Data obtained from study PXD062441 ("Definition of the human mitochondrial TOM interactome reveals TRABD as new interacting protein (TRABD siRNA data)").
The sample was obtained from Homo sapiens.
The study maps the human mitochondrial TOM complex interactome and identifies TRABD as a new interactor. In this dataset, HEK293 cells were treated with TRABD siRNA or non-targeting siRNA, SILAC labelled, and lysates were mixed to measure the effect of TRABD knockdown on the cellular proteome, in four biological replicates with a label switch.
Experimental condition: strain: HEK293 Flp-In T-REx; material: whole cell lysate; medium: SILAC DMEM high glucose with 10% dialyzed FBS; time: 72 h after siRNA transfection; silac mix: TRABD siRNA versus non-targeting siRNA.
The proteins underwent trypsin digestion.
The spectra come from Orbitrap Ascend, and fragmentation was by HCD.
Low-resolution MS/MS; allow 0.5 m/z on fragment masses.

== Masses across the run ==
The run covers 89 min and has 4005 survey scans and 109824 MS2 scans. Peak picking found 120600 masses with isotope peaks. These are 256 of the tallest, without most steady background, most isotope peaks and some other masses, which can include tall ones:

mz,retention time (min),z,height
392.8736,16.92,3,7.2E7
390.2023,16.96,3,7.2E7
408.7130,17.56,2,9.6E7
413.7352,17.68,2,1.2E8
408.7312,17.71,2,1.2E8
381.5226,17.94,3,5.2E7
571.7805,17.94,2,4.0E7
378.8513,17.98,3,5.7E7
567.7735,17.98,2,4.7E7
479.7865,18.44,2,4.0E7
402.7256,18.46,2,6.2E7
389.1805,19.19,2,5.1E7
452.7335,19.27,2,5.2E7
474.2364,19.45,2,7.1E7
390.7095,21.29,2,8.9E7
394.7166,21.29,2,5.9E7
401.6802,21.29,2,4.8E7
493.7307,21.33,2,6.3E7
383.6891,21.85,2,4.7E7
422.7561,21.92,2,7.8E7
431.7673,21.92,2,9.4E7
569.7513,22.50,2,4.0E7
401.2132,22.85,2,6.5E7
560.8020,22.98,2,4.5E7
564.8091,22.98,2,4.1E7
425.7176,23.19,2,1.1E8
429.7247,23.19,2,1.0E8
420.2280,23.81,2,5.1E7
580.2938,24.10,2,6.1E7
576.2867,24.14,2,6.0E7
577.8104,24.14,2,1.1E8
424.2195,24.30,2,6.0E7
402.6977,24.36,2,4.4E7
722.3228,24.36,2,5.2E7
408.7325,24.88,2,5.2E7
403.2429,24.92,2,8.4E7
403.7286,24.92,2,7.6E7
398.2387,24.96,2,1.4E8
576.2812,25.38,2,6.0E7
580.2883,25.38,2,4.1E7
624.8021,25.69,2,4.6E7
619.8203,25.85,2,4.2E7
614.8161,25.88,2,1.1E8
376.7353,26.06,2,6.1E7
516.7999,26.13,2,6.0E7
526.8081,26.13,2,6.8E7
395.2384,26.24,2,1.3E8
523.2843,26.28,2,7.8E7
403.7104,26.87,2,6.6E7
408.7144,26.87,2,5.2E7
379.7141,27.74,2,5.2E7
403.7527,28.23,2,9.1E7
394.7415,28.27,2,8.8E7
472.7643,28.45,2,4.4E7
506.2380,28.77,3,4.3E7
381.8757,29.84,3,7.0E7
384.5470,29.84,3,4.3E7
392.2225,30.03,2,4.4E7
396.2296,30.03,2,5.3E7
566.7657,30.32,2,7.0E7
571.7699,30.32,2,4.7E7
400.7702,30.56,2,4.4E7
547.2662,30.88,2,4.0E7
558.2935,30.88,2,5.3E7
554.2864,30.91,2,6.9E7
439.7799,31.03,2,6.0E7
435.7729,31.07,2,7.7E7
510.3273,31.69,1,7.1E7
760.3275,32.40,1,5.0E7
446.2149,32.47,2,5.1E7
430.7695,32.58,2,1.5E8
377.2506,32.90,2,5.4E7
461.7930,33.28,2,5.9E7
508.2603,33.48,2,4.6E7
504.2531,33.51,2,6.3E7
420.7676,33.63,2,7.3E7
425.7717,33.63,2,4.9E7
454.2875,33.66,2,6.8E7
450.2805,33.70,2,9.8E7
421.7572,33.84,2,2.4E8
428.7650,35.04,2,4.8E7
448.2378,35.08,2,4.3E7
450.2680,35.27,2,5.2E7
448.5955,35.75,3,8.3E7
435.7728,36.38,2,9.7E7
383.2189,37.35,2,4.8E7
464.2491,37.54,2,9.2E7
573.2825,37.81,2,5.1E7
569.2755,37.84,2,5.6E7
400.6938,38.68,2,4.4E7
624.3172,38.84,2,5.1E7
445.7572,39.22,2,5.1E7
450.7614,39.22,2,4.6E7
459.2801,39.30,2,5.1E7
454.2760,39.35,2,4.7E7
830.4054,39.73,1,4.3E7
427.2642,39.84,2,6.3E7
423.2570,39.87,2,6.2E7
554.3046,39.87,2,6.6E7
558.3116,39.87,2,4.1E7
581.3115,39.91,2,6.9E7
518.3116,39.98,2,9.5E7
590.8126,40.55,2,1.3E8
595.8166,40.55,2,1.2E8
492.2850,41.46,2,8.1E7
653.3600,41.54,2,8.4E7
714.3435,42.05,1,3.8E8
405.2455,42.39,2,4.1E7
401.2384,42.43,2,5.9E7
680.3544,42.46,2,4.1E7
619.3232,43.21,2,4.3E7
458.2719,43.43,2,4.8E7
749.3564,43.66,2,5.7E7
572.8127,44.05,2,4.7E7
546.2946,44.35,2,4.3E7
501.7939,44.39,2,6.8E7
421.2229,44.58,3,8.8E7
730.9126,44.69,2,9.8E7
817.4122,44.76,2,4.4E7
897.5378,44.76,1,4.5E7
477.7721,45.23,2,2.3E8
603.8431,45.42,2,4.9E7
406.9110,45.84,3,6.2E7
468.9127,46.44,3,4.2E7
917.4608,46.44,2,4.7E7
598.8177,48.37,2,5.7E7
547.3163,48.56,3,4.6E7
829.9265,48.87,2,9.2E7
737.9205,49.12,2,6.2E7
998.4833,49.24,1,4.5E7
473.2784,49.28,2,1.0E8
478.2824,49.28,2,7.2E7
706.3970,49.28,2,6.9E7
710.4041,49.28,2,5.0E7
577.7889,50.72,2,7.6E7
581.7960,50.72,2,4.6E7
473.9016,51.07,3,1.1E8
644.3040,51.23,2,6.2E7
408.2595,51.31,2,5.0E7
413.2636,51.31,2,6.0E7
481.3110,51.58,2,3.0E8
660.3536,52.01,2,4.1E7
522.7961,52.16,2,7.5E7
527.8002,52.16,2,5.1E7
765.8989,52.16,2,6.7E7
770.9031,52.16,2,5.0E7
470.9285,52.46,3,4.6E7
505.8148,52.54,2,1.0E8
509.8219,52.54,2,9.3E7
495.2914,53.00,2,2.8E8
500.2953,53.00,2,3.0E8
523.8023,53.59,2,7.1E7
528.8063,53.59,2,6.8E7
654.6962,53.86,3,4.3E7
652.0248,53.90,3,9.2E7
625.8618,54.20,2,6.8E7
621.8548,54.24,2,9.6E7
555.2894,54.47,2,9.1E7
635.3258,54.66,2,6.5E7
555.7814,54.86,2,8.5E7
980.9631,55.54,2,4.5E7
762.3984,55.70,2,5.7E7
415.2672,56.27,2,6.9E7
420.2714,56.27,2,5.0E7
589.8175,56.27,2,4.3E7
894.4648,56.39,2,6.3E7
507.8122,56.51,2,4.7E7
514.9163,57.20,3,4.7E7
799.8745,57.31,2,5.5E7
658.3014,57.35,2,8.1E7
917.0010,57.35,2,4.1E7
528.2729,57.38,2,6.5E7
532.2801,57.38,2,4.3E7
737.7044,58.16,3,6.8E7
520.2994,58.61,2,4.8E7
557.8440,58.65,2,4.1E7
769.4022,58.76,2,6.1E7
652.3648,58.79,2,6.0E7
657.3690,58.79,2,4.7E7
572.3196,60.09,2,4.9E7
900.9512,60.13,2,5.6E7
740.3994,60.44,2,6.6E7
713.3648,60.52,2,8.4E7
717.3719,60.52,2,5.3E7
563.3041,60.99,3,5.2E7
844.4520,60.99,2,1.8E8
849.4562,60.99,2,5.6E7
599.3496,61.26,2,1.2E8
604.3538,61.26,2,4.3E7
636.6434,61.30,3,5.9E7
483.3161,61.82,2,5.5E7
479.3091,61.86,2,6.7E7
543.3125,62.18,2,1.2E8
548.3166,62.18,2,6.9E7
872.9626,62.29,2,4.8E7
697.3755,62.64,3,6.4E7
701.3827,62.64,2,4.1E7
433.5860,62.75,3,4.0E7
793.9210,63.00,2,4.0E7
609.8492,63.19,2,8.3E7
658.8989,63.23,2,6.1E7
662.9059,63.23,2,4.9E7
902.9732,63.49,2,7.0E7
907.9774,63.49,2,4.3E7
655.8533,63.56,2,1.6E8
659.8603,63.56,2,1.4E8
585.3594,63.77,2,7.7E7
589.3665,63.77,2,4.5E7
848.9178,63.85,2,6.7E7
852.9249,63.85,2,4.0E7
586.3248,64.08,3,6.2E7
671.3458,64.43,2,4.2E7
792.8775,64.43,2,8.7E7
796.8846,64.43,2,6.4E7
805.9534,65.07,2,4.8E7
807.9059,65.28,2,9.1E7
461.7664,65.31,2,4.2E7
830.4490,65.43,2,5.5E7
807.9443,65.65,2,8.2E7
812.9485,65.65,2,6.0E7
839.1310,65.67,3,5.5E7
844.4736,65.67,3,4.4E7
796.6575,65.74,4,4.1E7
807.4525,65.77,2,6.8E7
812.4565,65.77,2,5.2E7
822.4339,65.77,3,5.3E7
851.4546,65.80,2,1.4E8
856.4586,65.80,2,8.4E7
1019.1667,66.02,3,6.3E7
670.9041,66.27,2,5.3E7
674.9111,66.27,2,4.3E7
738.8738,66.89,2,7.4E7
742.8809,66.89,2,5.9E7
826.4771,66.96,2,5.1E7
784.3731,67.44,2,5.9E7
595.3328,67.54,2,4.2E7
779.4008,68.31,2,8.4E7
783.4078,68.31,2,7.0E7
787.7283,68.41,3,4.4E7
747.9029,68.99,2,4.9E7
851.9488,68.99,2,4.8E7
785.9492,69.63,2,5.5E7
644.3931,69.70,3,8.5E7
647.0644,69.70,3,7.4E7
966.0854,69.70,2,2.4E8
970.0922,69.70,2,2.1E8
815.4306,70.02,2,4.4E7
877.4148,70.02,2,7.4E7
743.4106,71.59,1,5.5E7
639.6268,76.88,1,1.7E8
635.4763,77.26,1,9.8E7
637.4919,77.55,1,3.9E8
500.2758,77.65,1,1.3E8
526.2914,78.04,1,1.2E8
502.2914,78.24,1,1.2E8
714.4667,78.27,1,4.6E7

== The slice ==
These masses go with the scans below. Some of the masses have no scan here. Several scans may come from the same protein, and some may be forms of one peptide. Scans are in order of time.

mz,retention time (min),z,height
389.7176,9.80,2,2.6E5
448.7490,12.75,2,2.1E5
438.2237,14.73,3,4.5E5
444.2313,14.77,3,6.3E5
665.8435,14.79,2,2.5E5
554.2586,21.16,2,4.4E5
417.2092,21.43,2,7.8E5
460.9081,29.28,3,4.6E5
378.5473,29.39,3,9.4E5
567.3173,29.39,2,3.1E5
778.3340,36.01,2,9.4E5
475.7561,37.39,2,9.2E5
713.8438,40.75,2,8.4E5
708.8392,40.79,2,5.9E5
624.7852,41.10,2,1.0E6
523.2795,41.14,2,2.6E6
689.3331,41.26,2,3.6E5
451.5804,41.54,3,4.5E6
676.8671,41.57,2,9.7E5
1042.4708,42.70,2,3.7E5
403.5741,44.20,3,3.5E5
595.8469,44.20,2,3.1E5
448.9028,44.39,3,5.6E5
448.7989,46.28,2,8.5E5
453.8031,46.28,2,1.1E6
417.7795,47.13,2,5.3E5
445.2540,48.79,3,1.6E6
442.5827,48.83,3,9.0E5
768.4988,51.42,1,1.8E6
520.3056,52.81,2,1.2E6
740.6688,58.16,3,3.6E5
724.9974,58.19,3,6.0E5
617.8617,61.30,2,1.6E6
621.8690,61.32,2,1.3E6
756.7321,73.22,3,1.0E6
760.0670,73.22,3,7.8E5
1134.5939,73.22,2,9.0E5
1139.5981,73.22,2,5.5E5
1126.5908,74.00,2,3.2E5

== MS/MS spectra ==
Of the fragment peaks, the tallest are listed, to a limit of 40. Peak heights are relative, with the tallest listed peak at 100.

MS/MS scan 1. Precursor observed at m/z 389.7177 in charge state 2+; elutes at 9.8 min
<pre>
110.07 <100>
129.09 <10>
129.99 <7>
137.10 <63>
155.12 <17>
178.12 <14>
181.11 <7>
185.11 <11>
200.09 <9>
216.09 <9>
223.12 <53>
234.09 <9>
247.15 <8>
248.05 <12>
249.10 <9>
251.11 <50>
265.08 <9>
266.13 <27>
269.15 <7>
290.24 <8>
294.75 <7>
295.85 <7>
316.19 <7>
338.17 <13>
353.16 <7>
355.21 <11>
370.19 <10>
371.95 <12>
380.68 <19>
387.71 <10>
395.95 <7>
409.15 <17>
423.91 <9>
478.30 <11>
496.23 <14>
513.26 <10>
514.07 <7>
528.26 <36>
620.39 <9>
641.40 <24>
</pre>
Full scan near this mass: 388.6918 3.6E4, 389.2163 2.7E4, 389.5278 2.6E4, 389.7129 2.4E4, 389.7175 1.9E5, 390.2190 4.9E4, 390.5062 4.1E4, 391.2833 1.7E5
Interpreted peaks:
137.10	y1-H2O
155.12	y1
223.12	a2
251.11	b2
265.08	y2-H2O or y5++
266.13	y2-NH3
338.17	b3
353.16	y3-NH3
370.19	y3
380.68	precursor-H2O++
409.15	b4
478.30	b5-H2O
496.23	b5
528.26	y5
641.40	y6
Suggested sequence: HLSASQK[Label:13C(6)15N(2)] - confident, 99%
Protein: Cytochrome c oxidase subunit 4 isoform 1, mitochondrial (COX4I1, P13073)

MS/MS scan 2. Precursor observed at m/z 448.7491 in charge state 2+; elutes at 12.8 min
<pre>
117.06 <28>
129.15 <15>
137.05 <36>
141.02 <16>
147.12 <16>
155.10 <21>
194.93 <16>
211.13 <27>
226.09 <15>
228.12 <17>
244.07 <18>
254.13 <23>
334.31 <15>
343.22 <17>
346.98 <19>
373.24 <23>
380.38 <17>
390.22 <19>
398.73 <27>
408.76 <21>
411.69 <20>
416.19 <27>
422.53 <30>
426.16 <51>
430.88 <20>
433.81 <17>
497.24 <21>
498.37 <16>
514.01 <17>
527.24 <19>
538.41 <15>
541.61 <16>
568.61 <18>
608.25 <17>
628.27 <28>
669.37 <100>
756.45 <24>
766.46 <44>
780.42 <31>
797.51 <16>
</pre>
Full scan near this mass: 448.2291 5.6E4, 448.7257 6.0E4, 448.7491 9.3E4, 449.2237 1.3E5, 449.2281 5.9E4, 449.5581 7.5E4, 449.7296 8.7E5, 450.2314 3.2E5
Interpreted peaks:
137.05	y1-H2O
155.10	y1
211.13	b2-NH3
228.12	b2
254.13	y2
497.24	y4
669.37	y6
780.42	y7-NH3
797.51	y7
Suggested sequence: VQTANEVK[Label:13C(6)15N(2)] - confident, 99%
Protein: Kinesin-1 heavy chain (KIF5B, P33176)

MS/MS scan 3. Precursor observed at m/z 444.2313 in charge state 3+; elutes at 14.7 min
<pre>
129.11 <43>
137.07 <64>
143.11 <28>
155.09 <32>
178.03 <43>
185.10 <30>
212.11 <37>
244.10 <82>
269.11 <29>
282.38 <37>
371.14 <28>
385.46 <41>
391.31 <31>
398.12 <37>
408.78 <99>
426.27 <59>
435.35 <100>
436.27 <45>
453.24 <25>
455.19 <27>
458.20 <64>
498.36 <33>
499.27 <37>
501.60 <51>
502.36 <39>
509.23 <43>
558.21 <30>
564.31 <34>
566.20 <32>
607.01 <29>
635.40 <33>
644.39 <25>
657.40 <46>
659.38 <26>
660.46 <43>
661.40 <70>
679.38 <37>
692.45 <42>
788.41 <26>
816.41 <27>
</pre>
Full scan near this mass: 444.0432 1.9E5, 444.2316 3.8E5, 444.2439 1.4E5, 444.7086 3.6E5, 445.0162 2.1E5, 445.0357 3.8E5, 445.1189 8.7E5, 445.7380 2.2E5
Interpreted peaks:
185.10	y1
391.31	b7++
408.78	y6++
435.35	y3
458.20	y7++
501.60	y8++
558.21	y9++
679.38	y5
816.41	y6
Suggested sequence: TNLSVHEDK[Label:13C(6)15N(2)]NR[Label:13C(6)15N(4)] - confident, 99%
Protein: Kinesin-1 heavy chain (KIF5B, P33176) (or a close relative)

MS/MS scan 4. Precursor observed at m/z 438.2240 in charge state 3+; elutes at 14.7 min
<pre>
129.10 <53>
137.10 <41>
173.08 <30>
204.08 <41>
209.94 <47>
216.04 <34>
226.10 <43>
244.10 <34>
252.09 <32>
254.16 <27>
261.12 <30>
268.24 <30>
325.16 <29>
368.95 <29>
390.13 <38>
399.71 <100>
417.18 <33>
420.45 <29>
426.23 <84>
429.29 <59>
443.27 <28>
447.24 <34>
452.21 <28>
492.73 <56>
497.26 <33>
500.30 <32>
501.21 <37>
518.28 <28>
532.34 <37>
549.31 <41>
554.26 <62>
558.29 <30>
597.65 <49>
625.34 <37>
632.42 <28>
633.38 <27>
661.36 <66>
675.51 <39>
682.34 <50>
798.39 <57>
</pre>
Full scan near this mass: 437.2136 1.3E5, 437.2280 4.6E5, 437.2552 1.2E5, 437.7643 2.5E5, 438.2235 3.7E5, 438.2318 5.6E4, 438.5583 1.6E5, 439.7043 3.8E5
Against scan 3, this peptide measures about 18.02 Da lighter. Moved by the same mass, divided by the ion's charge: scan 3's y3 to 417.18, y5 to 661.36, y6 to 798.39, y6++ to 399.71, y8++ to 492.73.
Interpreted peaks:
216.04	b2
399.71	y6++
417.18	y3
492.73	y8++
532.34	y4
549.31	y9++
661.36	y5
798.39	y6
Suggested sequence: TNLSVHEDKNR - confident, 99%
Protein: Kinesin-1 heavy chain (KIF5B, P33176) (or a close relative)

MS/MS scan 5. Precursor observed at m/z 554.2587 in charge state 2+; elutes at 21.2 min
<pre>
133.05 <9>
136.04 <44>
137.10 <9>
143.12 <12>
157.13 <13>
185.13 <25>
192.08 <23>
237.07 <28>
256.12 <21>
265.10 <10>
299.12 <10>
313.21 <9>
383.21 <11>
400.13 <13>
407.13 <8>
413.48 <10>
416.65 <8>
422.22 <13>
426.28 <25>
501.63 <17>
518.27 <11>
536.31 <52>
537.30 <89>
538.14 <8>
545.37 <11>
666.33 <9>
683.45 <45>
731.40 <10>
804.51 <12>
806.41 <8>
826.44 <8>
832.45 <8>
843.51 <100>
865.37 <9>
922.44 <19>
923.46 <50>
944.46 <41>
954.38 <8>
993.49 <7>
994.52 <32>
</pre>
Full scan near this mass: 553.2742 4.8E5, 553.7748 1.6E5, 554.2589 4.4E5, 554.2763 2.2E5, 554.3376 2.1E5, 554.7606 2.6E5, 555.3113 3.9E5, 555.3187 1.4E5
Interpreted peaks:
185.13	y1
237.07	a2
265.10	b2
313.21	y2
407.13	b3-H2O
422.22	y6++
426.28	y3
545.37	precursor-H2O++
666.33	y5-NH3
683.45	y5
826.44	y6-NH3
843.51	y6
923.46	b7
944.46	y7
Suggested sequence: YTC[Carbamidomethyl]QELQR[Label:13C(6)15N(4)] - confident, 99%
Protein: THO complex subunit 5 (THOC5, Q13769)

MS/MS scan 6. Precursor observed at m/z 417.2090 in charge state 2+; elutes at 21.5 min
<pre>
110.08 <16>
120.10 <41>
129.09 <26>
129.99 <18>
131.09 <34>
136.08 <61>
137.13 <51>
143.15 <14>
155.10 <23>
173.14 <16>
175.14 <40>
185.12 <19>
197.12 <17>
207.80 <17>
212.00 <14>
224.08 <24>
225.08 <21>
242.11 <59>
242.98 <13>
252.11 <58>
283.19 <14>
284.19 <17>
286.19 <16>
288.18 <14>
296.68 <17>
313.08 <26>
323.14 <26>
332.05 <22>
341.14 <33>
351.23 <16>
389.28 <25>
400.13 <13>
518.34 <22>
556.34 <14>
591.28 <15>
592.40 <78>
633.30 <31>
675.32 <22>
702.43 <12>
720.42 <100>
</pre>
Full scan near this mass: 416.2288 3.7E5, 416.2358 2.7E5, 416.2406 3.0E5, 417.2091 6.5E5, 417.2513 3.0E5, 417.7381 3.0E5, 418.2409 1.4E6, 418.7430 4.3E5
Interpreted peaks:
120.10	imm F
155.10	y1
173.14	a2
242.11	y2
288.18	a3
389.28	y3
518.34	y4
592.40	b5
633.30	y5
720.42	y6
Suggested sequence: LSDEFSK[Label:13C(6)15N(2)] - confident, 99%
Protein: ATP-dependent RNA helicase DDX50 (DDX50, Q9BQ39)

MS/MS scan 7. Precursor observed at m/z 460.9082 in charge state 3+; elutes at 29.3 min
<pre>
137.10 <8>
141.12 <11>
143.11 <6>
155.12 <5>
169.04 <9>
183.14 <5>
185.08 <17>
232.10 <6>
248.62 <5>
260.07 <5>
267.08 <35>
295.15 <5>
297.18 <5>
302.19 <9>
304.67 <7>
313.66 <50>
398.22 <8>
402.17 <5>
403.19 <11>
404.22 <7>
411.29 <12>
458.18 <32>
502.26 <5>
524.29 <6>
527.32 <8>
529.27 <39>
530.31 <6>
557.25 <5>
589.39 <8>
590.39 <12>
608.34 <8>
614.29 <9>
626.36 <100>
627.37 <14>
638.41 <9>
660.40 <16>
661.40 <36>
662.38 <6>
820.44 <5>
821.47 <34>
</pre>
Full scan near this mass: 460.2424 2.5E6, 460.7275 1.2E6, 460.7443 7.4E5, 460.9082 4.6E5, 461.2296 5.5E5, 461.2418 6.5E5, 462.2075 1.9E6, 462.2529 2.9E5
Interpreted peaks:
185.08	y1
297.18	b2-NH3
398.22	y3
411.29	b3
524.29	b4
527.32	y4
608.34	y10-H2O++
614.29	y5
638.41	b5
Suggested sequence: FR[Label:13C(6)15N(4)]PLNESEVNR[Label:13C(6)15N(4)] - fairly confident, 90%
Protein: Kinesin-1 heavy chain (KIF5B, P33176)

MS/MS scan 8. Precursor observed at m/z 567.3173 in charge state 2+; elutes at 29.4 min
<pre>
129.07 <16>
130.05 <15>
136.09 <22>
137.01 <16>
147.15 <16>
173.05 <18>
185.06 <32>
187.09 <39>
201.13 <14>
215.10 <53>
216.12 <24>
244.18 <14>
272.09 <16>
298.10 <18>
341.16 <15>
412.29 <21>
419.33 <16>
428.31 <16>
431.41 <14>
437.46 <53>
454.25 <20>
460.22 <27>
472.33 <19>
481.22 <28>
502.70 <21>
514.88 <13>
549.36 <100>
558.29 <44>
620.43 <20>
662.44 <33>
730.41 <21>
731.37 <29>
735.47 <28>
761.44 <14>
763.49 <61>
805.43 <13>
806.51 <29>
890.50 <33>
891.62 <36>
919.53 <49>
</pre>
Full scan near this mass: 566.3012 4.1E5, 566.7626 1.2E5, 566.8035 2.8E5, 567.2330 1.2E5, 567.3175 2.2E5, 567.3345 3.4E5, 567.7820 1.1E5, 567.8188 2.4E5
Interpreted peaks:
185.06	y1
215.10	a2
298.10	y2
412.29	y3
454.25	b4-H2O
472.33	b4
549.36	y4
558.29	precursor-H2O++
662.44	y5
763.49	y6
891.62	y7
Suggested sequence: ELQTLHNLR[Label:13C(6)15N(4)] - confident, 99%
Protein: Kinesin-1 heavy chain (KIF5B, P33176) (or a close relative)

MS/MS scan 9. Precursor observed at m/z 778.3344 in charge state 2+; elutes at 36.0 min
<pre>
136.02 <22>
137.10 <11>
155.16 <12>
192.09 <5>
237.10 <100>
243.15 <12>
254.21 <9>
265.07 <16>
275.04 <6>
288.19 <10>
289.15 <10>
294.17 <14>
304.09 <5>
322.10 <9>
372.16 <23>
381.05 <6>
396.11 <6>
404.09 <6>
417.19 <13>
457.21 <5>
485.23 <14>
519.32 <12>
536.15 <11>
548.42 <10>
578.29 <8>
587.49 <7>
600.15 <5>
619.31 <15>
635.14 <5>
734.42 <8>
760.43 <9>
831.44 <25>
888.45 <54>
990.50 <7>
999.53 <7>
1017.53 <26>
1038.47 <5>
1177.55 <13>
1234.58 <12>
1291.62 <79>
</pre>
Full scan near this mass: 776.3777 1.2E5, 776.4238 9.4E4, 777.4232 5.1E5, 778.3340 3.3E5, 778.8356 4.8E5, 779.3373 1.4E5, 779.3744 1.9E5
Interpreted peaks:
136.02	imm Y
155.16	y1
237.10	a2
254.21	y2
265.07	b2
294.17	a3
304.09	b3-H2O
322.10	b3
417.19	y3
548.42	y4
619.31	y5
734.42	y6
831.44	y7
888.45	y8
990.50	b10-H2O
999.53	y9-H2O
1017.53	y9
1177.55	y10
1234.58	y11
1291.62	y12
Suggested sequence: TYGGC[Carbamidomethyl]EGPDAMYVK[Label:13C(6)15N(2)] - confident, 99%
Protein: Elongin-C (ELOC, Q15369)

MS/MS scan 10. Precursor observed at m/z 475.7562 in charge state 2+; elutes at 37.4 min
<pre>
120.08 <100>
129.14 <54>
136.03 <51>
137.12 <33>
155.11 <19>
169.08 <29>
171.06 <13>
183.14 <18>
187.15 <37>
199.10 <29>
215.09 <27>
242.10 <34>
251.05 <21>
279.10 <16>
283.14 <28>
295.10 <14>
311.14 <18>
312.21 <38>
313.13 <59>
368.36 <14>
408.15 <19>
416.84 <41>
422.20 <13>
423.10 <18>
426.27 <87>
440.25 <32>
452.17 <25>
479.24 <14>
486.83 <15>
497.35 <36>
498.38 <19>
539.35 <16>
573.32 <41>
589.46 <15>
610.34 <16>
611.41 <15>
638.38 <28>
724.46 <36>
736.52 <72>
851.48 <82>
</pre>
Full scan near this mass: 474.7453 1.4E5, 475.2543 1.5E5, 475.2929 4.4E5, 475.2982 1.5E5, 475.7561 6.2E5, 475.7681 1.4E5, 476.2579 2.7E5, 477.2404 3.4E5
Interpreted peaks:
120.08	imm F
136.03	imm Y
155.11	y1
187.15	a2
215.09	b2
242.10	y2
295.10	y3-H2O
313.13	y3
426.27	y4
573.32	y5
610.34	a5
638.38	b5
736.52	y6
851.48	y7
Suggested sequence: VDYFIASK[Label:13C(6)15N(2)] - confident, 99%
Protein: Translocation protein SEC62 (SEC62, Q99442)

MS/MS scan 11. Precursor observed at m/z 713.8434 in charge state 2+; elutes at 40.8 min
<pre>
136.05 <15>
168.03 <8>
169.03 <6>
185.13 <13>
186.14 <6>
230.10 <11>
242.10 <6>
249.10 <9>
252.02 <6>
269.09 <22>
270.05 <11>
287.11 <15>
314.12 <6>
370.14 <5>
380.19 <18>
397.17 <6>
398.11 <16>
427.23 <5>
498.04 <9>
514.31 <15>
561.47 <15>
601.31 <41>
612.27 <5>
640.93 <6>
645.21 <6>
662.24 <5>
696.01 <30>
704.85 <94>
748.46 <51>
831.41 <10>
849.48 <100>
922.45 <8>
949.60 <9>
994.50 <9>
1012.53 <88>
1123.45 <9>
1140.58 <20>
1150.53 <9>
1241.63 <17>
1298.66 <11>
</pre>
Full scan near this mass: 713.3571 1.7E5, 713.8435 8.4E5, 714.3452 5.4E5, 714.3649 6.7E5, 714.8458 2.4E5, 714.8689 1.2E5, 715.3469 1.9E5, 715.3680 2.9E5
Interpreted peaks:
136.05	imm Y
185.13	y1
186.14	b2
269.09	b3-H2O
287.11	b3
314.12	y2
397.17	b4-H2O
398.11	b4-NH3
427.23	y3
514.31	y4
601.31	y5
612.27	y10-H2O++
640.93	y11-H2O++
662.24	b6-NH3
704.85	precursor-H2O++
748.46	y6
831.41	y7-H2O
849.48	y7
994.50	y8-H2O
1012.53	y8
1140.58	y9
1241.63	y10
1298.66	y11
Suggested sequence: QGTQYTFSSIER[Label:13C(6)15N(4)] - confident, 99%
Protein: FACT complex subunit SSRP1 (SSRP1, Q08945)

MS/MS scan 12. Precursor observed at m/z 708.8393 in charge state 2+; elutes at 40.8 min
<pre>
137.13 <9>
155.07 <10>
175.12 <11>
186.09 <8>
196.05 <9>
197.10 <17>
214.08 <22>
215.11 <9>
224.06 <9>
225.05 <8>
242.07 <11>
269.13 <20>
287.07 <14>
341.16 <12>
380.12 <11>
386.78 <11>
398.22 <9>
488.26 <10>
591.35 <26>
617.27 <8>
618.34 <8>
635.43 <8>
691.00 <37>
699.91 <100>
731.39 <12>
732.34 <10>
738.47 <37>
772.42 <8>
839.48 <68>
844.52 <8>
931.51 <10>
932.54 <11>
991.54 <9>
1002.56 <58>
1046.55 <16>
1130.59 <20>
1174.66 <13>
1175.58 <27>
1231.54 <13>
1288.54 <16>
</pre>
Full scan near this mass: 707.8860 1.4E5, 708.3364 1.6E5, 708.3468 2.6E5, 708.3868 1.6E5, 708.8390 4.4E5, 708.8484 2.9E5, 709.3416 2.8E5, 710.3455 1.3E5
Relative to scan 11, this peptide measures about 10.01 Da lighter. Recurring here: that scan's b2 and b3. Moved by the same mass: that scan's y1 to 175.12, y5 to 591.35, y6 to 738.47, y7 to 839.48, y8 to 1002.56.
Interpreted peaks:
175.12	y1
186.09	b2
269.13	b3-H2O
287.07	b3
398.22	b4-NH3
591.35	y5
699.91	precursor-H2O++
738.47	y6
839.48	y7
1002.56	y8
1130.59	y9
1231.54	y10
1288.54	y11
Suggested sequence: QGTQYTFSSIER - confident, 99%
Protein: FACT complex subunit SSRP1 (SSRP1, Q08945)

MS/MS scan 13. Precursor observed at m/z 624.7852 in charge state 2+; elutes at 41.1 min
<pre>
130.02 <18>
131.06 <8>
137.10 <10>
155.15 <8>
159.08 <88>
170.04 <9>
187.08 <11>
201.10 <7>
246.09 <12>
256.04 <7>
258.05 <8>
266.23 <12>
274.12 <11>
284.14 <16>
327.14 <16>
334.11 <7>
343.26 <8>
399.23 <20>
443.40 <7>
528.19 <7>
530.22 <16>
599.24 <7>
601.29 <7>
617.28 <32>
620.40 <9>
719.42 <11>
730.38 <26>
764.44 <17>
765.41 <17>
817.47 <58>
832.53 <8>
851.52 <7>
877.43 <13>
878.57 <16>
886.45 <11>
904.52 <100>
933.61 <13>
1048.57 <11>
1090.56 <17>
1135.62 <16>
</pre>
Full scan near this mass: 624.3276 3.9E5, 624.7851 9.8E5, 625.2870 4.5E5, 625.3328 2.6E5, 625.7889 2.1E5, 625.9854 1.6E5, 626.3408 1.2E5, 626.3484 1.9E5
Interpreted peaks:
137.10	y1-H2O
155.15	y1
266.23	y2-H2O
284.14	y2
327.14	b3-H2O
399.23	y3
530.22	y4
599.24	y5-H2O
617.28	y5
719.42	b7
730.38	y6
817.47	y7
832.53	b8-H2O
886.45	y8-H2O
904.52	y8
1090.56	y9
Suggested sequence: ASWSSLSMDEK[Label:13C(6)15N(2)] - confident, 99%
Protein: Cytochrome c oxidase subunit 4 isoform 1, mitochondrial (COX4I1, P13073)

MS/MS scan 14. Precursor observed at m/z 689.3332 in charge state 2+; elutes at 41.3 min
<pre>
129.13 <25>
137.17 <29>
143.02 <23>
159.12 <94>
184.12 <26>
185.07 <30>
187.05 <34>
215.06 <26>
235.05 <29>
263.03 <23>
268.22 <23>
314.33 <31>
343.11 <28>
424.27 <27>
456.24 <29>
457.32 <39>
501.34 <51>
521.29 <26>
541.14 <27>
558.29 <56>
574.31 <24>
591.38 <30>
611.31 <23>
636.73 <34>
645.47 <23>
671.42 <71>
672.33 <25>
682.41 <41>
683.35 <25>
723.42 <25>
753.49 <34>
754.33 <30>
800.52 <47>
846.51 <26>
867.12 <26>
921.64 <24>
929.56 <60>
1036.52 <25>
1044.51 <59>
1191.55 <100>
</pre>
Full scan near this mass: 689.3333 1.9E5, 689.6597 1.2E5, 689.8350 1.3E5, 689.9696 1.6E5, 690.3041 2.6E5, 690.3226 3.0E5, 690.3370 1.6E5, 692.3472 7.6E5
Interpreted peaks:
137.17	y1-H2O
159.12	a2
187.05	b2
343.11	y3
456.24	y8-H2O++
457.32	y4
541.14	y5-NH3
558.29	y5
671.42	y6
672.33	y6 13C
800.52	y7
921.64	b8
929.56	y8
1044.51	y9
1191.55	y10
Suggested sequence: SVFDEELTNTSK[Label:13C(6)15N(2)] - confident, 99%
Protein: Probable ATP-dependent RNA helicase DDX27 (DDX27, Q96GQ7)

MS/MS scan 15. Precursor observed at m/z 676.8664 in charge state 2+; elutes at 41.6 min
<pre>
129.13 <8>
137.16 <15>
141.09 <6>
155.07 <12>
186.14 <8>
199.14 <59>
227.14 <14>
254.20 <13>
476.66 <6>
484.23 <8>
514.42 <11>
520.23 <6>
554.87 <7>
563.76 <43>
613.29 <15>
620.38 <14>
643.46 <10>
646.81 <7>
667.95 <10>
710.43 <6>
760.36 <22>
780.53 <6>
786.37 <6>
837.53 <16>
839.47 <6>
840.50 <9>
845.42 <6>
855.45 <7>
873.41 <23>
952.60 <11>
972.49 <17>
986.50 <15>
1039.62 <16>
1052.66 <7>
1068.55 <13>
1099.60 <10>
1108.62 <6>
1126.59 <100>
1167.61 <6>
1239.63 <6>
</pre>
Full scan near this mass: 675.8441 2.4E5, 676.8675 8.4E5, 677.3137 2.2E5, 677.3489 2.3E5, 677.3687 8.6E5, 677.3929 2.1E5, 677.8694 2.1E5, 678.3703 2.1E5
Interpreted peaks:
137.16	y1-H2O
155.07	y1
199.14	a2
227.14	b2
254.20	y2
476.66	y8++
514.42	y4
520.23	y9++
554.87	y10-H2O++
563.76	y10++
620.38	y11++
643.46	y5
667.95	precursor-H2O++
710.43	b7
780.53	y6
837.53	y7
839.47	b8
952.60	y8
986.50	b9
1039.62	y9
1099.60	b10
1108.62	y10-H2O
1126.59	y10
1239.63	y11
Suggested sequence: LISSDGHEFIVK[Label:13C(6)15N(2)] - confident, 99%
Protein: Elongin-C (ELOC, Q15369)

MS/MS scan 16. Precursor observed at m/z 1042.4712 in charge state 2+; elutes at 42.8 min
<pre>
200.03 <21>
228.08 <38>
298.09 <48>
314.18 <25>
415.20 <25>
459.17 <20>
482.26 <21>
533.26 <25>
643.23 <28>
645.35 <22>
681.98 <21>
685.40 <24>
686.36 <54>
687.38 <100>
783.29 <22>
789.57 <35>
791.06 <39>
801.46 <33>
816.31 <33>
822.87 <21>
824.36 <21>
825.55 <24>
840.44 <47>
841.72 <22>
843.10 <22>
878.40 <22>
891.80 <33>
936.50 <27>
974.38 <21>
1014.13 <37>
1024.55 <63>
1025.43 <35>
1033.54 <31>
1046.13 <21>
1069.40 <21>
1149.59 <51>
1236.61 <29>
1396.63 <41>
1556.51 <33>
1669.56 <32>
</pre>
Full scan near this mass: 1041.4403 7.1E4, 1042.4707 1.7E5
Interpreted peaks:
298.09	b3-H2O
415.20	b4
878.40	y7
1033.54	precursor-H2O++
1149.59	y10
1236.61	y11
1396.63	y12
1556.51	y13
1669.56	y14
Suggested sequence: TTIVIC[Carbamidomethyl]C[Carbamidomethyl]SPSSYNESETK[Label:13C(6)15N(2)] - fairly confident, 90%
Protein: Kinesin-1 heavy chain (KIF5B, P33176)

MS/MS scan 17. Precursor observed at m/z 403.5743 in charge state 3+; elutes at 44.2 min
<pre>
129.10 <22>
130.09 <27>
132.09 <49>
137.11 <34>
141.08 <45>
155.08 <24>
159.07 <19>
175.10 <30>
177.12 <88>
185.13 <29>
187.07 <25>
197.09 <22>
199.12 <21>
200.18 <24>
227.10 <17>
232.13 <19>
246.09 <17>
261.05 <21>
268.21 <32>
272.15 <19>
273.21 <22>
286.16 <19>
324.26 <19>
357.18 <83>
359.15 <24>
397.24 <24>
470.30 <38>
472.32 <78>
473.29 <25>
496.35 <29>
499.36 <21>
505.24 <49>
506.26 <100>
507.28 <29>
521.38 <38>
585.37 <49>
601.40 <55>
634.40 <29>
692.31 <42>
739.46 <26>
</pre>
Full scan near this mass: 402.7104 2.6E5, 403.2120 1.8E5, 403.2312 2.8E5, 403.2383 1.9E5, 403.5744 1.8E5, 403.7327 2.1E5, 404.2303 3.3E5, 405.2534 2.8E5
Interpreted peaks:
185.13	y1
199.12	b3++
232.13	b2-H2O
286.16	y2
357.18	y3
397.24	b3
470.30	y4
496.35	b4
585.37	y5
739.46	b6
Suggested sequence: K[Label:13C(6)15N(2)]LFVQDLATR[Label:13C(6)15N(4)] - confident, 99%
Protein: Kinesin-1 heavy chain (KIF5B, P33176)

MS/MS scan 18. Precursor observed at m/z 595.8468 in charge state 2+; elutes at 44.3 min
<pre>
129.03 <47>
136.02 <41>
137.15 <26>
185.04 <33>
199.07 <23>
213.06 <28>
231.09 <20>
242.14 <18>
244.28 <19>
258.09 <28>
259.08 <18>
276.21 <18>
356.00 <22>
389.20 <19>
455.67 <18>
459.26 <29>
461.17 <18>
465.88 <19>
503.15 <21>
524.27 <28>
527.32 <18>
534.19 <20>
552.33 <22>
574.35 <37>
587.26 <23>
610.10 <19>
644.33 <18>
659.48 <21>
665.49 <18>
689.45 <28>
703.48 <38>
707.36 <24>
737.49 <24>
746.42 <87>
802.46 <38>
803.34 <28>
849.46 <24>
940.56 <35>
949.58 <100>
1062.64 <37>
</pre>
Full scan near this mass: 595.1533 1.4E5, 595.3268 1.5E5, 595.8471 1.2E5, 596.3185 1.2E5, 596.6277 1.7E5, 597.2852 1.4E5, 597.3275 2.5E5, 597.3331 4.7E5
Interpreted peaks:
242.14	b2
276.21	y2
389.20	b3
703.48	y6
802.46	y7
949.58	y8
1062.64	y9
Suggested sequence: KLFVQDLATR - confident, 99%
Protein: Kinesin-1 heavy chain (KIF5B, P33176)

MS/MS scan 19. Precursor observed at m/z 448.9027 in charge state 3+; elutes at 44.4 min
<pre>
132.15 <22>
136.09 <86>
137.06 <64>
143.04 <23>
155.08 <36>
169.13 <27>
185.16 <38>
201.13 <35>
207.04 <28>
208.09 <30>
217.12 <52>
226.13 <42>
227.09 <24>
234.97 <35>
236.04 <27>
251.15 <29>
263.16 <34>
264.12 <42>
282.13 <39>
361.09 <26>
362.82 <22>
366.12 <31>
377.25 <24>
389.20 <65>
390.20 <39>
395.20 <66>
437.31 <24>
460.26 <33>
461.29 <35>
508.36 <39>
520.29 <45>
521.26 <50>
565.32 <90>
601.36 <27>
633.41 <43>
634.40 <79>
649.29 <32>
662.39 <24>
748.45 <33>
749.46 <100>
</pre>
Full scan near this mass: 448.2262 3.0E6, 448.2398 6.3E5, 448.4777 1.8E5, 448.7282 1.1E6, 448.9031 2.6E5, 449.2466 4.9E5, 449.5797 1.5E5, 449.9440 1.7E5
Interpreted peaks:
185.16	y1
251.15	b2
264.12	y2-H2O
282.13	y2
366.12	b3
377.25	y7++ or y3-H2O
395.20	y3
508.36	y4
565.32	y5
649.29	b6
Suggested sequence: LHDPEGMGIIPR[Label:13C(6)15N(4)] - confident, 99%
Protein: Kinesin-1 heavy chain (KIF5B, P33176)

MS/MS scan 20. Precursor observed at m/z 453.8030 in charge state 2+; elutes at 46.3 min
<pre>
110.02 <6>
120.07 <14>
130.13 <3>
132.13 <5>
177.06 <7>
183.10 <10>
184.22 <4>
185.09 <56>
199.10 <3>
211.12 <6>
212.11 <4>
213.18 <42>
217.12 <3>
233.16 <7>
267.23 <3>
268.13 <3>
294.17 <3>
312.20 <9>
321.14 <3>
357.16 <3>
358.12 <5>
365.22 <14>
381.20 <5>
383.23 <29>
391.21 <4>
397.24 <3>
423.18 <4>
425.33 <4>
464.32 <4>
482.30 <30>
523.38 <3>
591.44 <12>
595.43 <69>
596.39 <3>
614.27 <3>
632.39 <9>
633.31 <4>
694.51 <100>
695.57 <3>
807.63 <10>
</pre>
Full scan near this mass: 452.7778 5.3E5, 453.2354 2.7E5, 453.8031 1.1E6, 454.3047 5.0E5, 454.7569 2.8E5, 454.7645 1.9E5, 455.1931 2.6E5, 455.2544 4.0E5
Interpreted peaks:
185.09	y1
213.18	b2
294.17	b3-H2O
312.20	b3
365.22	y3-H2O
383.23	y3
425.33	b4
464.32	y4-H2O
482.30	y4
595.43	y5
596.39	y5 13C
694.51	y6
695.57	y6 13C
807.63	y7
Suggested sequence: VLVLVPTR[Label:13C(6)15N(4)] - confident, 99%
Protein: Probable ATP-dependent RNA helicase DDX27 (DDX27, Q96GQ7)

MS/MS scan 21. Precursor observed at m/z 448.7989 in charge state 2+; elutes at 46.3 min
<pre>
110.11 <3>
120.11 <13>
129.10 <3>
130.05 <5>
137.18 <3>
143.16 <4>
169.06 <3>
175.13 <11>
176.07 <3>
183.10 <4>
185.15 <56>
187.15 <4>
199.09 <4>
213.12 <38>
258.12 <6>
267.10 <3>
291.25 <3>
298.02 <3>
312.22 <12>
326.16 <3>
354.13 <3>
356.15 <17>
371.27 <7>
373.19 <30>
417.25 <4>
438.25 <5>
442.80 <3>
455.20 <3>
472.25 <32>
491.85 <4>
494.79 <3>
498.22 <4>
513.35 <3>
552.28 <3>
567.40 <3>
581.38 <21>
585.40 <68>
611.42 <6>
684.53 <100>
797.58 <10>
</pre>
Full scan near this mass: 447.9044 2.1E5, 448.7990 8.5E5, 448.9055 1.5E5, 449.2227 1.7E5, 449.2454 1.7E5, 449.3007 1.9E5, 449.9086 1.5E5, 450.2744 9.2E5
Against scan 20, this peptide measures about 10.01 Da lighter. The peaks in common include that scan's b2 and b3. Shifted by that mass: scan 20's y1 to 175.13, y3 to 373.19, y4 to 472.25, y5 to 585.40, y6 to 684.53.
Interpreted peaks:
175.13	y1
185.15	a2
213.12	b2
258.12	y2-H2O
312.22	b3
356.15	y3-NH3
373.19	y3
455.20	y4-NH3
472.25	y4
567.40	y5-H2O
585.40	y5
684.53	y6
797.58	y7
Suggested sequence: VLVLVPTR - confident, 99%
Protein: Probable ATP-dependent RNA helicase DDX27 (DDX27, Q96GQ7)

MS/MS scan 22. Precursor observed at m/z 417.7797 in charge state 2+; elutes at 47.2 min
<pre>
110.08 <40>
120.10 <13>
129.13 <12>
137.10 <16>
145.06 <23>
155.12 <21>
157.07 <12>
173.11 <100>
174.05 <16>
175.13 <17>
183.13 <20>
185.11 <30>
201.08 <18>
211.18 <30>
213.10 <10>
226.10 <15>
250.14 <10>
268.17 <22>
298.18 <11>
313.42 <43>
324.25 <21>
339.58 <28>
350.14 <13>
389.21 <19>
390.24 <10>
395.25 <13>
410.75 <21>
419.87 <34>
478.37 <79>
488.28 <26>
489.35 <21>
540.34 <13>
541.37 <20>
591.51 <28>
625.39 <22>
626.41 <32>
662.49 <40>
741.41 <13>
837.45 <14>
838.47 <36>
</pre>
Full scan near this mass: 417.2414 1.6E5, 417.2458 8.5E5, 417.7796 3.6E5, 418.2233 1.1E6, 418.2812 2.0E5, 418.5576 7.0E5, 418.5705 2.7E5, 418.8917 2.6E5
Interpreted peaks:
137.10	y1-H2O
145.06	a2
155.12	y1 or b2-H2O
173.11	b2
226.10	b3-H2O
250.14	y2-H2O
268.17	y2
478.37	y4
591.51	y5
662.49	y6
Suggested sequence: ATALPLLK[Label:13C(6)15N(2)] - confident, 99%
Protein: RNA 3'-terminal phosphate cyclase-like protein (RCL1, Q9Y2P8)

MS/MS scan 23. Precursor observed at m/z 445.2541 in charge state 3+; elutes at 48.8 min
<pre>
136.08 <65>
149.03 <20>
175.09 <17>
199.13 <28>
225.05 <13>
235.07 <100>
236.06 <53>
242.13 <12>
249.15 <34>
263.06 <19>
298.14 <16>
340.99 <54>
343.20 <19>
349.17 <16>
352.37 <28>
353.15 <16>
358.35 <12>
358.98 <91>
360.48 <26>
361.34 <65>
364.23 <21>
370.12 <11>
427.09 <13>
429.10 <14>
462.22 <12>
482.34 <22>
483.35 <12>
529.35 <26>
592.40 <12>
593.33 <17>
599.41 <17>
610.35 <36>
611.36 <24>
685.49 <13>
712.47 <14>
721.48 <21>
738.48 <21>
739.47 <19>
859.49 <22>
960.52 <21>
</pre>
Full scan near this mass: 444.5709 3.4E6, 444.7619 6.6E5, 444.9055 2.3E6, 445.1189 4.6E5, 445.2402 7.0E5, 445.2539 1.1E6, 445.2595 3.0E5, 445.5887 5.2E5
Interpreted peaks:
136.08	imm Y
175.09	y3++
249.15	a2
349.17	y3
462.22	y4
529.35	y9++
599.41	y5
712.47	y6
859.49	y7
960.52	y8
Suggested sequence: IYPTFLHLHGK[Label:13C(6)15N(2)] - confident, 99%
Protein: FACT complex subunit SSRP1 (SSRP1, Q08945)

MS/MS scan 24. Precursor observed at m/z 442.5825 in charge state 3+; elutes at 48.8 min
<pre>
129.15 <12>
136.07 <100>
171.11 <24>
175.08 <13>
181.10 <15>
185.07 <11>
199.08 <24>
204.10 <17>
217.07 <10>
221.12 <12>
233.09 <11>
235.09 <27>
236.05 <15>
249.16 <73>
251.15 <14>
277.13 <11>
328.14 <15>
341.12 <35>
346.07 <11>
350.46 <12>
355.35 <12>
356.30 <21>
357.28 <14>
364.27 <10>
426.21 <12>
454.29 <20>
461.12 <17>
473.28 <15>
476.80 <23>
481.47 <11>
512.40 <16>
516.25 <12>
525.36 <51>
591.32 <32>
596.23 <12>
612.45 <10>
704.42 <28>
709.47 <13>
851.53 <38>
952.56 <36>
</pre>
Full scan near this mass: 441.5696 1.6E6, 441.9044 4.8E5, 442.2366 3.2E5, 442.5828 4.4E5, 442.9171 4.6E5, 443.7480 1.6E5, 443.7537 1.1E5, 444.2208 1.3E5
Relative to scan 23, the neutral mass is about 8.01 Da lighter. Moved by the same mass, divided by the ion's charge: that scan's y3 to 341.12, y3++ to 171.11, y4 to 454.29, y5 to 591.32, y6 to 704.42.
Interpreted peaks:
129.15	y1-H2O
136.07	imm Y
171.11	y3++
204.10	y2
249.16	a2
277.13	b2
341.12	y3
426.21	y7++
454.29	y4
476.80	y8++
516.25	y9-H2O++
525.36	y9++
591.32	y5
704.42	y6
851.53	y7
952.56	y8
Suggested sequence: IYPTFLHLHGK - confident, 99%
Protein: FACT complex subunit SSRP1 (SSRP1, Q08945)

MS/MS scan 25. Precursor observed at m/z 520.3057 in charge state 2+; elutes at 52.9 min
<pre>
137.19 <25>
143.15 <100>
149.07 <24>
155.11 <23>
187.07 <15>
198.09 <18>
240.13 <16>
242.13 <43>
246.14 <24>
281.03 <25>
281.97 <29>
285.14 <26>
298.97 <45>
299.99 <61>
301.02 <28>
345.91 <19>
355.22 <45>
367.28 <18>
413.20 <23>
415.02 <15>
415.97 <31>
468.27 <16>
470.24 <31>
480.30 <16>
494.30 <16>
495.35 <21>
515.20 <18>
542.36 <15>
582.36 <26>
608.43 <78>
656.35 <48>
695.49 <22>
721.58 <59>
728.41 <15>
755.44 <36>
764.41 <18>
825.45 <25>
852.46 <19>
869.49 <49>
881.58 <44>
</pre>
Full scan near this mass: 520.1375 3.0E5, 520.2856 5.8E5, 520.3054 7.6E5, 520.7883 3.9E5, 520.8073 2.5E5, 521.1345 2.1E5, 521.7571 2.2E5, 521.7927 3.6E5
Interpreted peaks:
137.19	y1-H2O
155.11	y1
367.28	y3
495.35	y4
608.43	y5
721.58	y6
881.58	y7
Suggested sequence: ASC[Carbamidomethyl]ILQLVK[Label:13C(6)15N(2)] - confident, 99%
Protein: AP-3 complex subunit delta-1 (AP3D1, O14617)

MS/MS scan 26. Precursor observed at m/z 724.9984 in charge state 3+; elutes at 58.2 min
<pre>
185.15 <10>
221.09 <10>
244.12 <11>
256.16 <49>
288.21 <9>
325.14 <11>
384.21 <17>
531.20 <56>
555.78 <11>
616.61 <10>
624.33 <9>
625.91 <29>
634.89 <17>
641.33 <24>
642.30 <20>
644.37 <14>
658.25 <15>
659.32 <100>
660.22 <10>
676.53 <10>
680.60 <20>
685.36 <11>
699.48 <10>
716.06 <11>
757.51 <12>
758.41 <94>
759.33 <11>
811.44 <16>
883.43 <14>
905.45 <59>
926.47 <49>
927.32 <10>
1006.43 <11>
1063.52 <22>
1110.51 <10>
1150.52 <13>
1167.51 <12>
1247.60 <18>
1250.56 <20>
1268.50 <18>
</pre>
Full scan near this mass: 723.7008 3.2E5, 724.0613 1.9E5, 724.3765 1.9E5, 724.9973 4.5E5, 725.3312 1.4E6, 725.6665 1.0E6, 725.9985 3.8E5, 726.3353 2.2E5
Interpreted peaks:
185.15	y1
256.16	y2
531.20	y4
555.78	b10++
624.33	y11++
625.91	b12-H2O++
634.89	b12++
641.33	y5-H2O
659.32	y5
660.22	y5 13C
699.48	b13-H2O++
758.41	y6
759.33	y6 13C
811.44	b7
905.45	y7
926.47	b8
927.32	b8 13C
1006.43	y8
1063.52	y9
1110.51	b10
1150.52	y10
1167.51	b11
1247.60	y11
1250.56	b12-H2O
1268.50	b12
Suggested sequence: GPQLFHMDPSGTFVQC[Carbamidomethyl]DAR[Label:13C(6)15N(4)] - confident, 99%
Protein: Proteasome subunit alpha type-5 (PSMA5, P28066)

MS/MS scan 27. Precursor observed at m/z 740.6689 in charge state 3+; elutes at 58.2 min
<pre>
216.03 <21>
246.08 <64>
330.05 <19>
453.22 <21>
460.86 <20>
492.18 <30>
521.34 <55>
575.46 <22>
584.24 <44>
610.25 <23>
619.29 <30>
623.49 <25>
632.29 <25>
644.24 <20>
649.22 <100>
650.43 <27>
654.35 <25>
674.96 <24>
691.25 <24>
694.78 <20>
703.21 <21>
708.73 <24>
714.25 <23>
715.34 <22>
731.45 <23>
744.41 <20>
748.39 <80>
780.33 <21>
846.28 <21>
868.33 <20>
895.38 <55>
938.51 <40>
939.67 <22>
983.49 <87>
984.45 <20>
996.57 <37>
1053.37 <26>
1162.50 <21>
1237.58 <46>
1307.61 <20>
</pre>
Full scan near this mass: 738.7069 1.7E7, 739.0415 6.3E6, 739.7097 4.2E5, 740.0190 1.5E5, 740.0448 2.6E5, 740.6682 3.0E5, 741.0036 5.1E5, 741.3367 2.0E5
Interpreted peaks:
246.08	y2
453.22	b4
492.18	b8++
521.34	y4
575.46	b10-H2O++
584.24	b10++
610.25	y11-H2O++
619.29	y11++
632.29	y5-NH3
649.22	y5
654.35	b12-H2O++
731.45	y6-NH3
748.39	y6
868.33	b7
895.38	y7
983.49	b8
984.45	b8 13C
996.57	y8
1053.37	y9 or y18++
1237.58	y11
1307.61	b12-H2O
Suggested sequence: [Carbamidomethyl]-GPQLFHMDPSGTFVQC[Carbamidomethyl]DAR - tentative, 60%; GPQLFH[Carbamidomethyl]MDPSGTFVQC[Carbamidomethyl]DAR - doubtful, 5%
Localization is not certain.
Protein: Proteasome subunit alpha type-5 (PSMA5, P28066), if the peptide is right

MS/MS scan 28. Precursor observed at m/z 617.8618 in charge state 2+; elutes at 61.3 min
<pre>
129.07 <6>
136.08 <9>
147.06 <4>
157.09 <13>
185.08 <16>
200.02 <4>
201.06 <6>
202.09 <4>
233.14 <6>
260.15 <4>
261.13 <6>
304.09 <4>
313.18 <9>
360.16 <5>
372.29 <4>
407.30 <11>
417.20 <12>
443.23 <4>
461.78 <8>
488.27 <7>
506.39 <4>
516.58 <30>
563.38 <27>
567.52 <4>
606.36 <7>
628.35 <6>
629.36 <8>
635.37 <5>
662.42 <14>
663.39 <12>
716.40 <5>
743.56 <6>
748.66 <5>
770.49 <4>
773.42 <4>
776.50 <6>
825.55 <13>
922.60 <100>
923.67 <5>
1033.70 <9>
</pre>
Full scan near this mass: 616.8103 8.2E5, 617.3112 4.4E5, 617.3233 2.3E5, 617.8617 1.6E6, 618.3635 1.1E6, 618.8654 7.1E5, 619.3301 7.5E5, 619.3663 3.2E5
Interpreted peaks:
129.07	y1-H2O
136.08	imm Y
147.06	y1
157.09	a2
185.08	b2
260.15	y2
313.18	b3
407.30	y3
461.78	y8++
488.27	y4-H2O
506.39	y4
563.38	y5
662.42	y6
825.55	y7
922.60	y8
923.67	y8 13C
Suggested sequence: LAQPYVGVFLK - confident, 99%
Protein: Lon protease homolog, mitochondrial (LONP1, P36776)

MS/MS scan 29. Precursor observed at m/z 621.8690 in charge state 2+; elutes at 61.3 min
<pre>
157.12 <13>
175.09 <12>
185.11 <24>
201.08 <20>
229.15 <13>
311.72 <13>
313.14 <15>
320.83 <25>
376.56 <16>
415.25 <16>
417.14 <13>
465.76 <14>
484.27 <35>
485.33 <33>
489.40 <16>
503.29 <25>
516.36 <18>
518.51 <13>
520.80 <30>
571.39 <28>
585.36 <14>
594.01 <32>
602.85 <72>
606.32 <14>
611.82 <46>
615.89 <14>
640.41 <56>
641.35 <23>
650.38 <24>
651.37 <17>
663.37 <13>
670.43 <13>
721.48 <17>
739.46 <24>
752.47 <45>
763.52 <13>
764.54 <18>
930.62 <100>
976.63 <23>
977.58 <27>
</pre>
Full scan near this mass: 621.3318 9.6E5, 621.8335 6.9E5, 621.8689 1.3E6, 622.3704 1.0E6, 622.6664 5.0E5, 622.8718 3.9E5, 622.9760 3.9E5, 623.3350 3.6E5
Against scan 28, this peptide measures about 8.01 Da heavier. Shared peaks include that scan's b2 and b3. Shifted by that mass, divided by the ion's charge: that scan's y3 to 415.25, y5 to 571.39, y6 to 670.43, y8 to 930.62, y8++ to 465.76.
Interpreted peaks:
157.12	a2
185.11	b2
313.14	b3
415.25	y3
465.76	y8++
571.39	y5
670.43	y6
930.62	y8
Suggested sequence: LAQPYVGVFLK[Label:13C(6)15N(2)] - confident, 99%
Protein: Lon protease homolog, mitochondrial (LONP1, P36776)

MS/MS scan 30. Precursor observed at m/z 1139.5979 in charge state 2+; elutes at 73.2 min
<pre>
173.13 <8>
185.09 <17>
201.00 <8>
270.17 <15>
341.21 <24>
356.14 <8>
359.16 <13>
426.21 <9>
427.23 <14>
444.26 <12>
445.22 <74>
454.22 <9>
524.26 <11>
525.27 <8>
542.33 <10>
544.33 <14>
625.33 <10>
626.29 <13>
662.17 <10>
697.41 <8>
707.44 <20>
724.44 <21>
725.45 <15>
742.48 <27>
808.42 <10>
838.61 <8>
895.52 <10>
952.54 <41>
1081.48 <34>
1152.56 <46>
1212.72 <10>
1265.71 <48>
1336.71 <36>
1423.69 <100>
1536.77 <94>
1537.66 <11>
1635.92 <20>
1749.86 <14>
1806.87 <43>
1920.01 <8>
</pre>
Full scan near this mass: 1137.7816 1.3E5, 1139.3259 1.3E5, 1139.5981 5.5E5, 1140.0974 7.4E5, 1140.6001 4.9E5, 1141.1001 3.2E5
Interpreted peaks:
173.13	a2
185.09	y1
201.00	b2
270.17	b3-H2O
341.21	b4-H2O
359.16	b4
427.23	y3-H2O
444.26	a5
445.22	y3
454.22	b5-H2O
544.33	y4
625.33	b7-H2O
626.29	b7-NH3
707.44	y5
724.44	b8-H2O
742.48	b8
808.42	y6
838.61	b9-NH3
895.52	y7
952.54	y8
1081.48	y9
1152.56	y10
1265.71	y11
1336.71	y12
1423.69	y13
1536.77	y14
1537.66	y14 13C
1635.92	y15
1749.86	y16
1806.87	y17
1920.01	y18
Suggested sequence: SLSALGNVISALAEGSTYVPYR[Label:13C(6)15N(4)] - confident, 99%
Protein: Kinesin-1 heavy chain (KIF5B, P33176)

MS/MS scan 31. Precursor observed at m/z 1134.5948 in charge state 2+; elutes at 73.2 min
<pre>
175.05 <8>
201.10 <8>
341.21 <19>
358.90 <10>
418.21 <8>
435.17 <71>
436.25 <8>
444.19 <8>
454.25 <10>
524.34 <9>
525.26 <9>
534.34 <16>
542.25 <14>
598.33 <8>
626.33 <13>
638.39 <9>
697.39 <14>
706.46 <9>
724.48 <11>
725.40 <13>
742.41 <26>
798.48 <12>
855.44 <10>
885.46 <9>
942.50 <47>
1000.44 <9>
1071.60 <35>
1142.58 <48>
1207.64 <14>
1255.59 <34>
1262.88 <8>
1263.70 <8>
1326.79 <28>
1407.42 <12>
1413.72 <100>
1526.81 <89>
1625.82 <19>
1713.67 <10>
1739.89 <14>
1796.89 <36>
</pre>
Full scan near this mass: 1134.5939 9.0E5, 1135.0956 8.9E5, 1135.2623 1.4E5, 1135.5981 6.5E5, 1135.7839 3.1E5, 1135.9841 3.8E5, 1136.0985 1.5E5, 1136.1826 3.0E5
Compared with scan 30, the neutral mass is about 10.01 Da lighter. Recurring here: scan 30's b2 and b8. Moved by the same mass: scan 30's y1 to 175.05, y3 to 435.17, y4 to 534.34, y5 to 697.39, y6 to 798.48.
Interpreted peaks:
175.05	y1
201.10	b2
341.21	b4-H2O
418.21	y3-NH3
435.17	y3
436.25	y3 13C
444.19	a5
454.25	b5-H2O
534.34	y4
626.33	b7-NH3
697.39	y5
724.48	b8-H2O
725.40	b8-NH3
742.41	b8
798.48	y6
855.44	b9
885.46	y7
942.50	y8 or b10
1071.60	y9
1142.58	y10
1255.59	y11
1326.79	b14 or y12
1413.72	y13
1526.81	y14
1625.82	y15
1739.89	y16
1796.89	y17
Suggested sequence: SLSALGNVISALAEGSTYVPYR - confident, 99%
Protein: Kinesin-1 heavy chain (KIF5B, P33176)

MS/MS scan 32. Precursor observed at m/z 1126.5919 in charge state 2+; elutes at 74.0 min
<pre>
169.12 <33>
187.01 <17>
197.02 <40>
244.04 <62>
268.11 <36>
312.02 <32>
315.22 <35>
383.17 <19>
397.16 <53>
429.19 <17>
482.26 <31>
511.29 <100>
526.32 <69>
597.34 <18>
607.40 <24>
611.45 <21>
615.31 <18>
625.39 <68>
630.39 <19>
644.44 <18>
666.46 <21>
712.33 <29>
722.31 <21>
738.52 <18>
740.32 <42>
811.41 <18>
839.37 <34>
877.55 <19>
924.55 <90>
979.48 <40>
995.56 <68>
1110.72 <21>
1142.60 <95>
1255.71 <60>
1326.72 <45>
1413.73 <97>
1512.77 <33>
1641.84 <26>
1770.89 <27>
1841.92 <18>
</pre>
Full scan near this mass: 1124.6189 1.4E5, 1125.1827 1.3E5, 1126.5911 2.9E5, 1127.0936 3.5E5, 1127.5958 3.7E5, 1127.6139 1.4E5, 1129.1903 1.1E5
Interpreted peaks:
187.01	a2
197.02	b2-H2O
244.04	y2
312.02	b3
315.22	y3
383.17	a4
482.26	b5
511.29	y5
607.40	y6-H2O
611.45	b6
625.39	y6
712.33	a7
722.31	b7-H2O
738.52	y7
740.32	b7
811.41	a8
839.37	b8
924.55	y9
979.48	b10-H2O
995.56	y10
1110.72	b11
1142.60	y11
1255.71	y12
1326.72	y13
1413.73	y14
1512.77	y15
1641.84	y16
1770.89	y17
1841.92	y18
Suggested sequence: DVPVAEEVSALFAGELNPVAPK - confident, 99%
Protein: AP-3 complex subunit delta-1 (AP3D1, O14617)

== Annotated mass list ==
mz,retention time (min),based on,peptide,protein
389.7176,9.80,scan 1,HLSASQK[Label:13C(6)15N(2)],COX4I1
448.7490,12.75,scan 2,VQTANEVK[Label:13C(6)15N(2)],KIF5B
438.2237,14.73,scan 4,TNLSVHEDKNR,KIF5B (or a close relative)
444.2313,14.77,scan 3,TNLSVHEDK[Label:13C(6)15N(2)]NR[Label:13C(6)15N(4)],KIF5B (or a close relative)
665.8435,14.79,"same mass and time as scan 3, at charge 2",TNLSVHEDK[Label:13C(6)15N(2)]NR[Label:13C(6)15N(4)],KIF5B (or a close relative)
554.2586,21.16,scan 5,YTC[Carbamidomethyl]QELQR[Label:13C(6)15N(4)],THOC5
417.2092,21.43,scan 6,LSDEFSK[Label:13C(6)15N(2)],DDX50
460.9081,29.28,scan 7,FR[Label:13C(6)15N(4)]PLNESEVNR[Label:13C(6)15N(4)],KIF5B
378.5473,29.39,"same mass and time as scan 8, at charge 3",ELQTLHNLR[Label:13C(6)15N(4)],KIF5B (or a close relative)
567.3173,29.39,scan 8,ELQTLHNLR[Label:13C(6)15N(4)],KIF5B (or a close relative)
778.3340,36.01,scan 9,TYGGC[Carbamidomethyl]EGPDAMYVK[Label:13C(6)15N(2)],ELOC
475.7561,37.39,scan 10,VDYFIASK[Label:13C(6)15N(2)],SEC62
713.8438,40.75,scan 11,QGTQYTFSSIER[Label:13C(6)15N(4)],SSRP1
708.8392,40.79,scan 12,QGTQYTFSSIER,SSRP1
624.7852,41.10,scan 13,ASWSSLSMDEK[Label:13C(6)15N(2)],COX4I1
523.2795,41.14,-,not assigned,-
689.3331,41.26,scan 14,SVFDEELTNTSK[Label:13C(6)15N(2)],DDX27
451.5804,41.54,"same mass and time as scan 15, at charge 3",LISSDGHEFIVK[Label:13C(6)15N(2)],ELOC
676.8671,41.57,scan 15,LISSDGHEFIVK[Label:13C(6)15N(2)],ELOC
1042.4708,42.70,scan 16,TTIVIC[Carbamidomethyl]C[Carbamidomethyl]SPSSYNESETK[Label:13C(6)15N(2)],KIF5B
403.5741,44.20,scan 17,K[Label:13C(6)15N(2)]LFVQDLATR[Label:13C(6)15N(4)],KIF5B
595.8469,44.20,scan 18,KLFVQDLATR,KIF5B
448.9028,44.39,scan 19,LHDPEGMGIIPR[Label:13C(6)15N(4)],KIF5B
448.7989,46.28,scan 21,VLVLVPTR,DDX27
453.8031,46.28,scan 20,VLVLVPTR[Label:13C(6)15N(4)],DDX27
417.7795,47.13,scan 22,ATALPLLK[Label:13C(6)15N(2)],RCL1
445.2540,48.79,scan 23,IYPTFLHLHGK[Label:13C(6)15N(2)],SSRP1
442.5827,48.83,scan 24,IYPTFLHLHGK,SSRP1
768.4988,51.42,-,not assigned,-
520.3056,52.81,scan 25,ASC[Carbamidomethyl]ILQLVK[Label:13C(6)15N(2)],AP3D1
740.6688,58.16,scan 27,[Carbamidomethyl]-GPQLFHMDPSGTFVQC[Carbamidomethyl]DAR (uncertain),"PSMA5, if the peptide is right"
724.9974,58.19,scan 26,GPQLFHMDPSGTFVQC[Carbamidomethyl]DAR[Label:13C(6)15N(4)],PSMA5
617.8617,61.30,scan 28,LAQPYVGVFLK,LONP1
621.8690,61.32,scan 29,LAQPYVGVFLK[Label:13C(6)15N(2)],LONP1
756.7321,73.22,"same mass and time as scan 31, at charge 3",SLSALGNVISALAEGSTYVPYR,KIF5B
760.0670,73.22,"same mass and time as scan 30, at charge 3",SLSALGNVISALAEGSTYVPYR[Label:13C(6)15N(4)],KIF5B
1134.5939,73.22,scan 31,SLSALGNVISALAEGSTYVPYR,KIF5B
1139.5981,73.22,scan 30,SLSALGNVISALAEGSTYVPYR[Label:13C(6)15N(4)],KIF5B
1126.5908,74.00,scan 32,DVPVAEEVSALFAGELNPVAPK,AP3D1

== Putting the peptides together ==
- Scans 1 and 13: 2 peptides of Cytochrome c oxidase subunit 4 isoform 1, mitochondrial (COX4I1, P13073). These scans cover residues 54-60 and 68-78 of its 169 residues.
- Scans 2, 3, 4, 7, 8, 16, 17, 18, 19, 30 and 31: 8 peptides of Kinesin-1 heavy chain (KIF5B, P33176). These scans cover residues 15-25, 99-110, 151-161, 257-278, 296-313, 691-698 and 792-810 of its 963 residues. 2 of the peptides could also come from a close relative.
- Scans 9 and 15: 2 peptides of Elongin-C (ELOC, Q15369). These scans cover residues 7-32 of its 112 residues.
- Scans 11, 12, 23 and 24: 2 peptides of FACT complex subunit SSRP1 (SSRP1, Q08945). These scans cover residues 218-228 and 397-408 of its 709 residues.
- Scans 14, 20 and 21: 2 peptides of Probable ATP-dependent RNA helicase DDX27 (DDX27, Q96GQ7). These scans cover residues 261-268 and 715-726 of its 765 residues.
- Scans 25 and 32: 2 peptides of AP-3 complex subunit delta-1 (AP3D1, O14617). These scans cover residues 572-580 and 589-610 of its 1153 residues.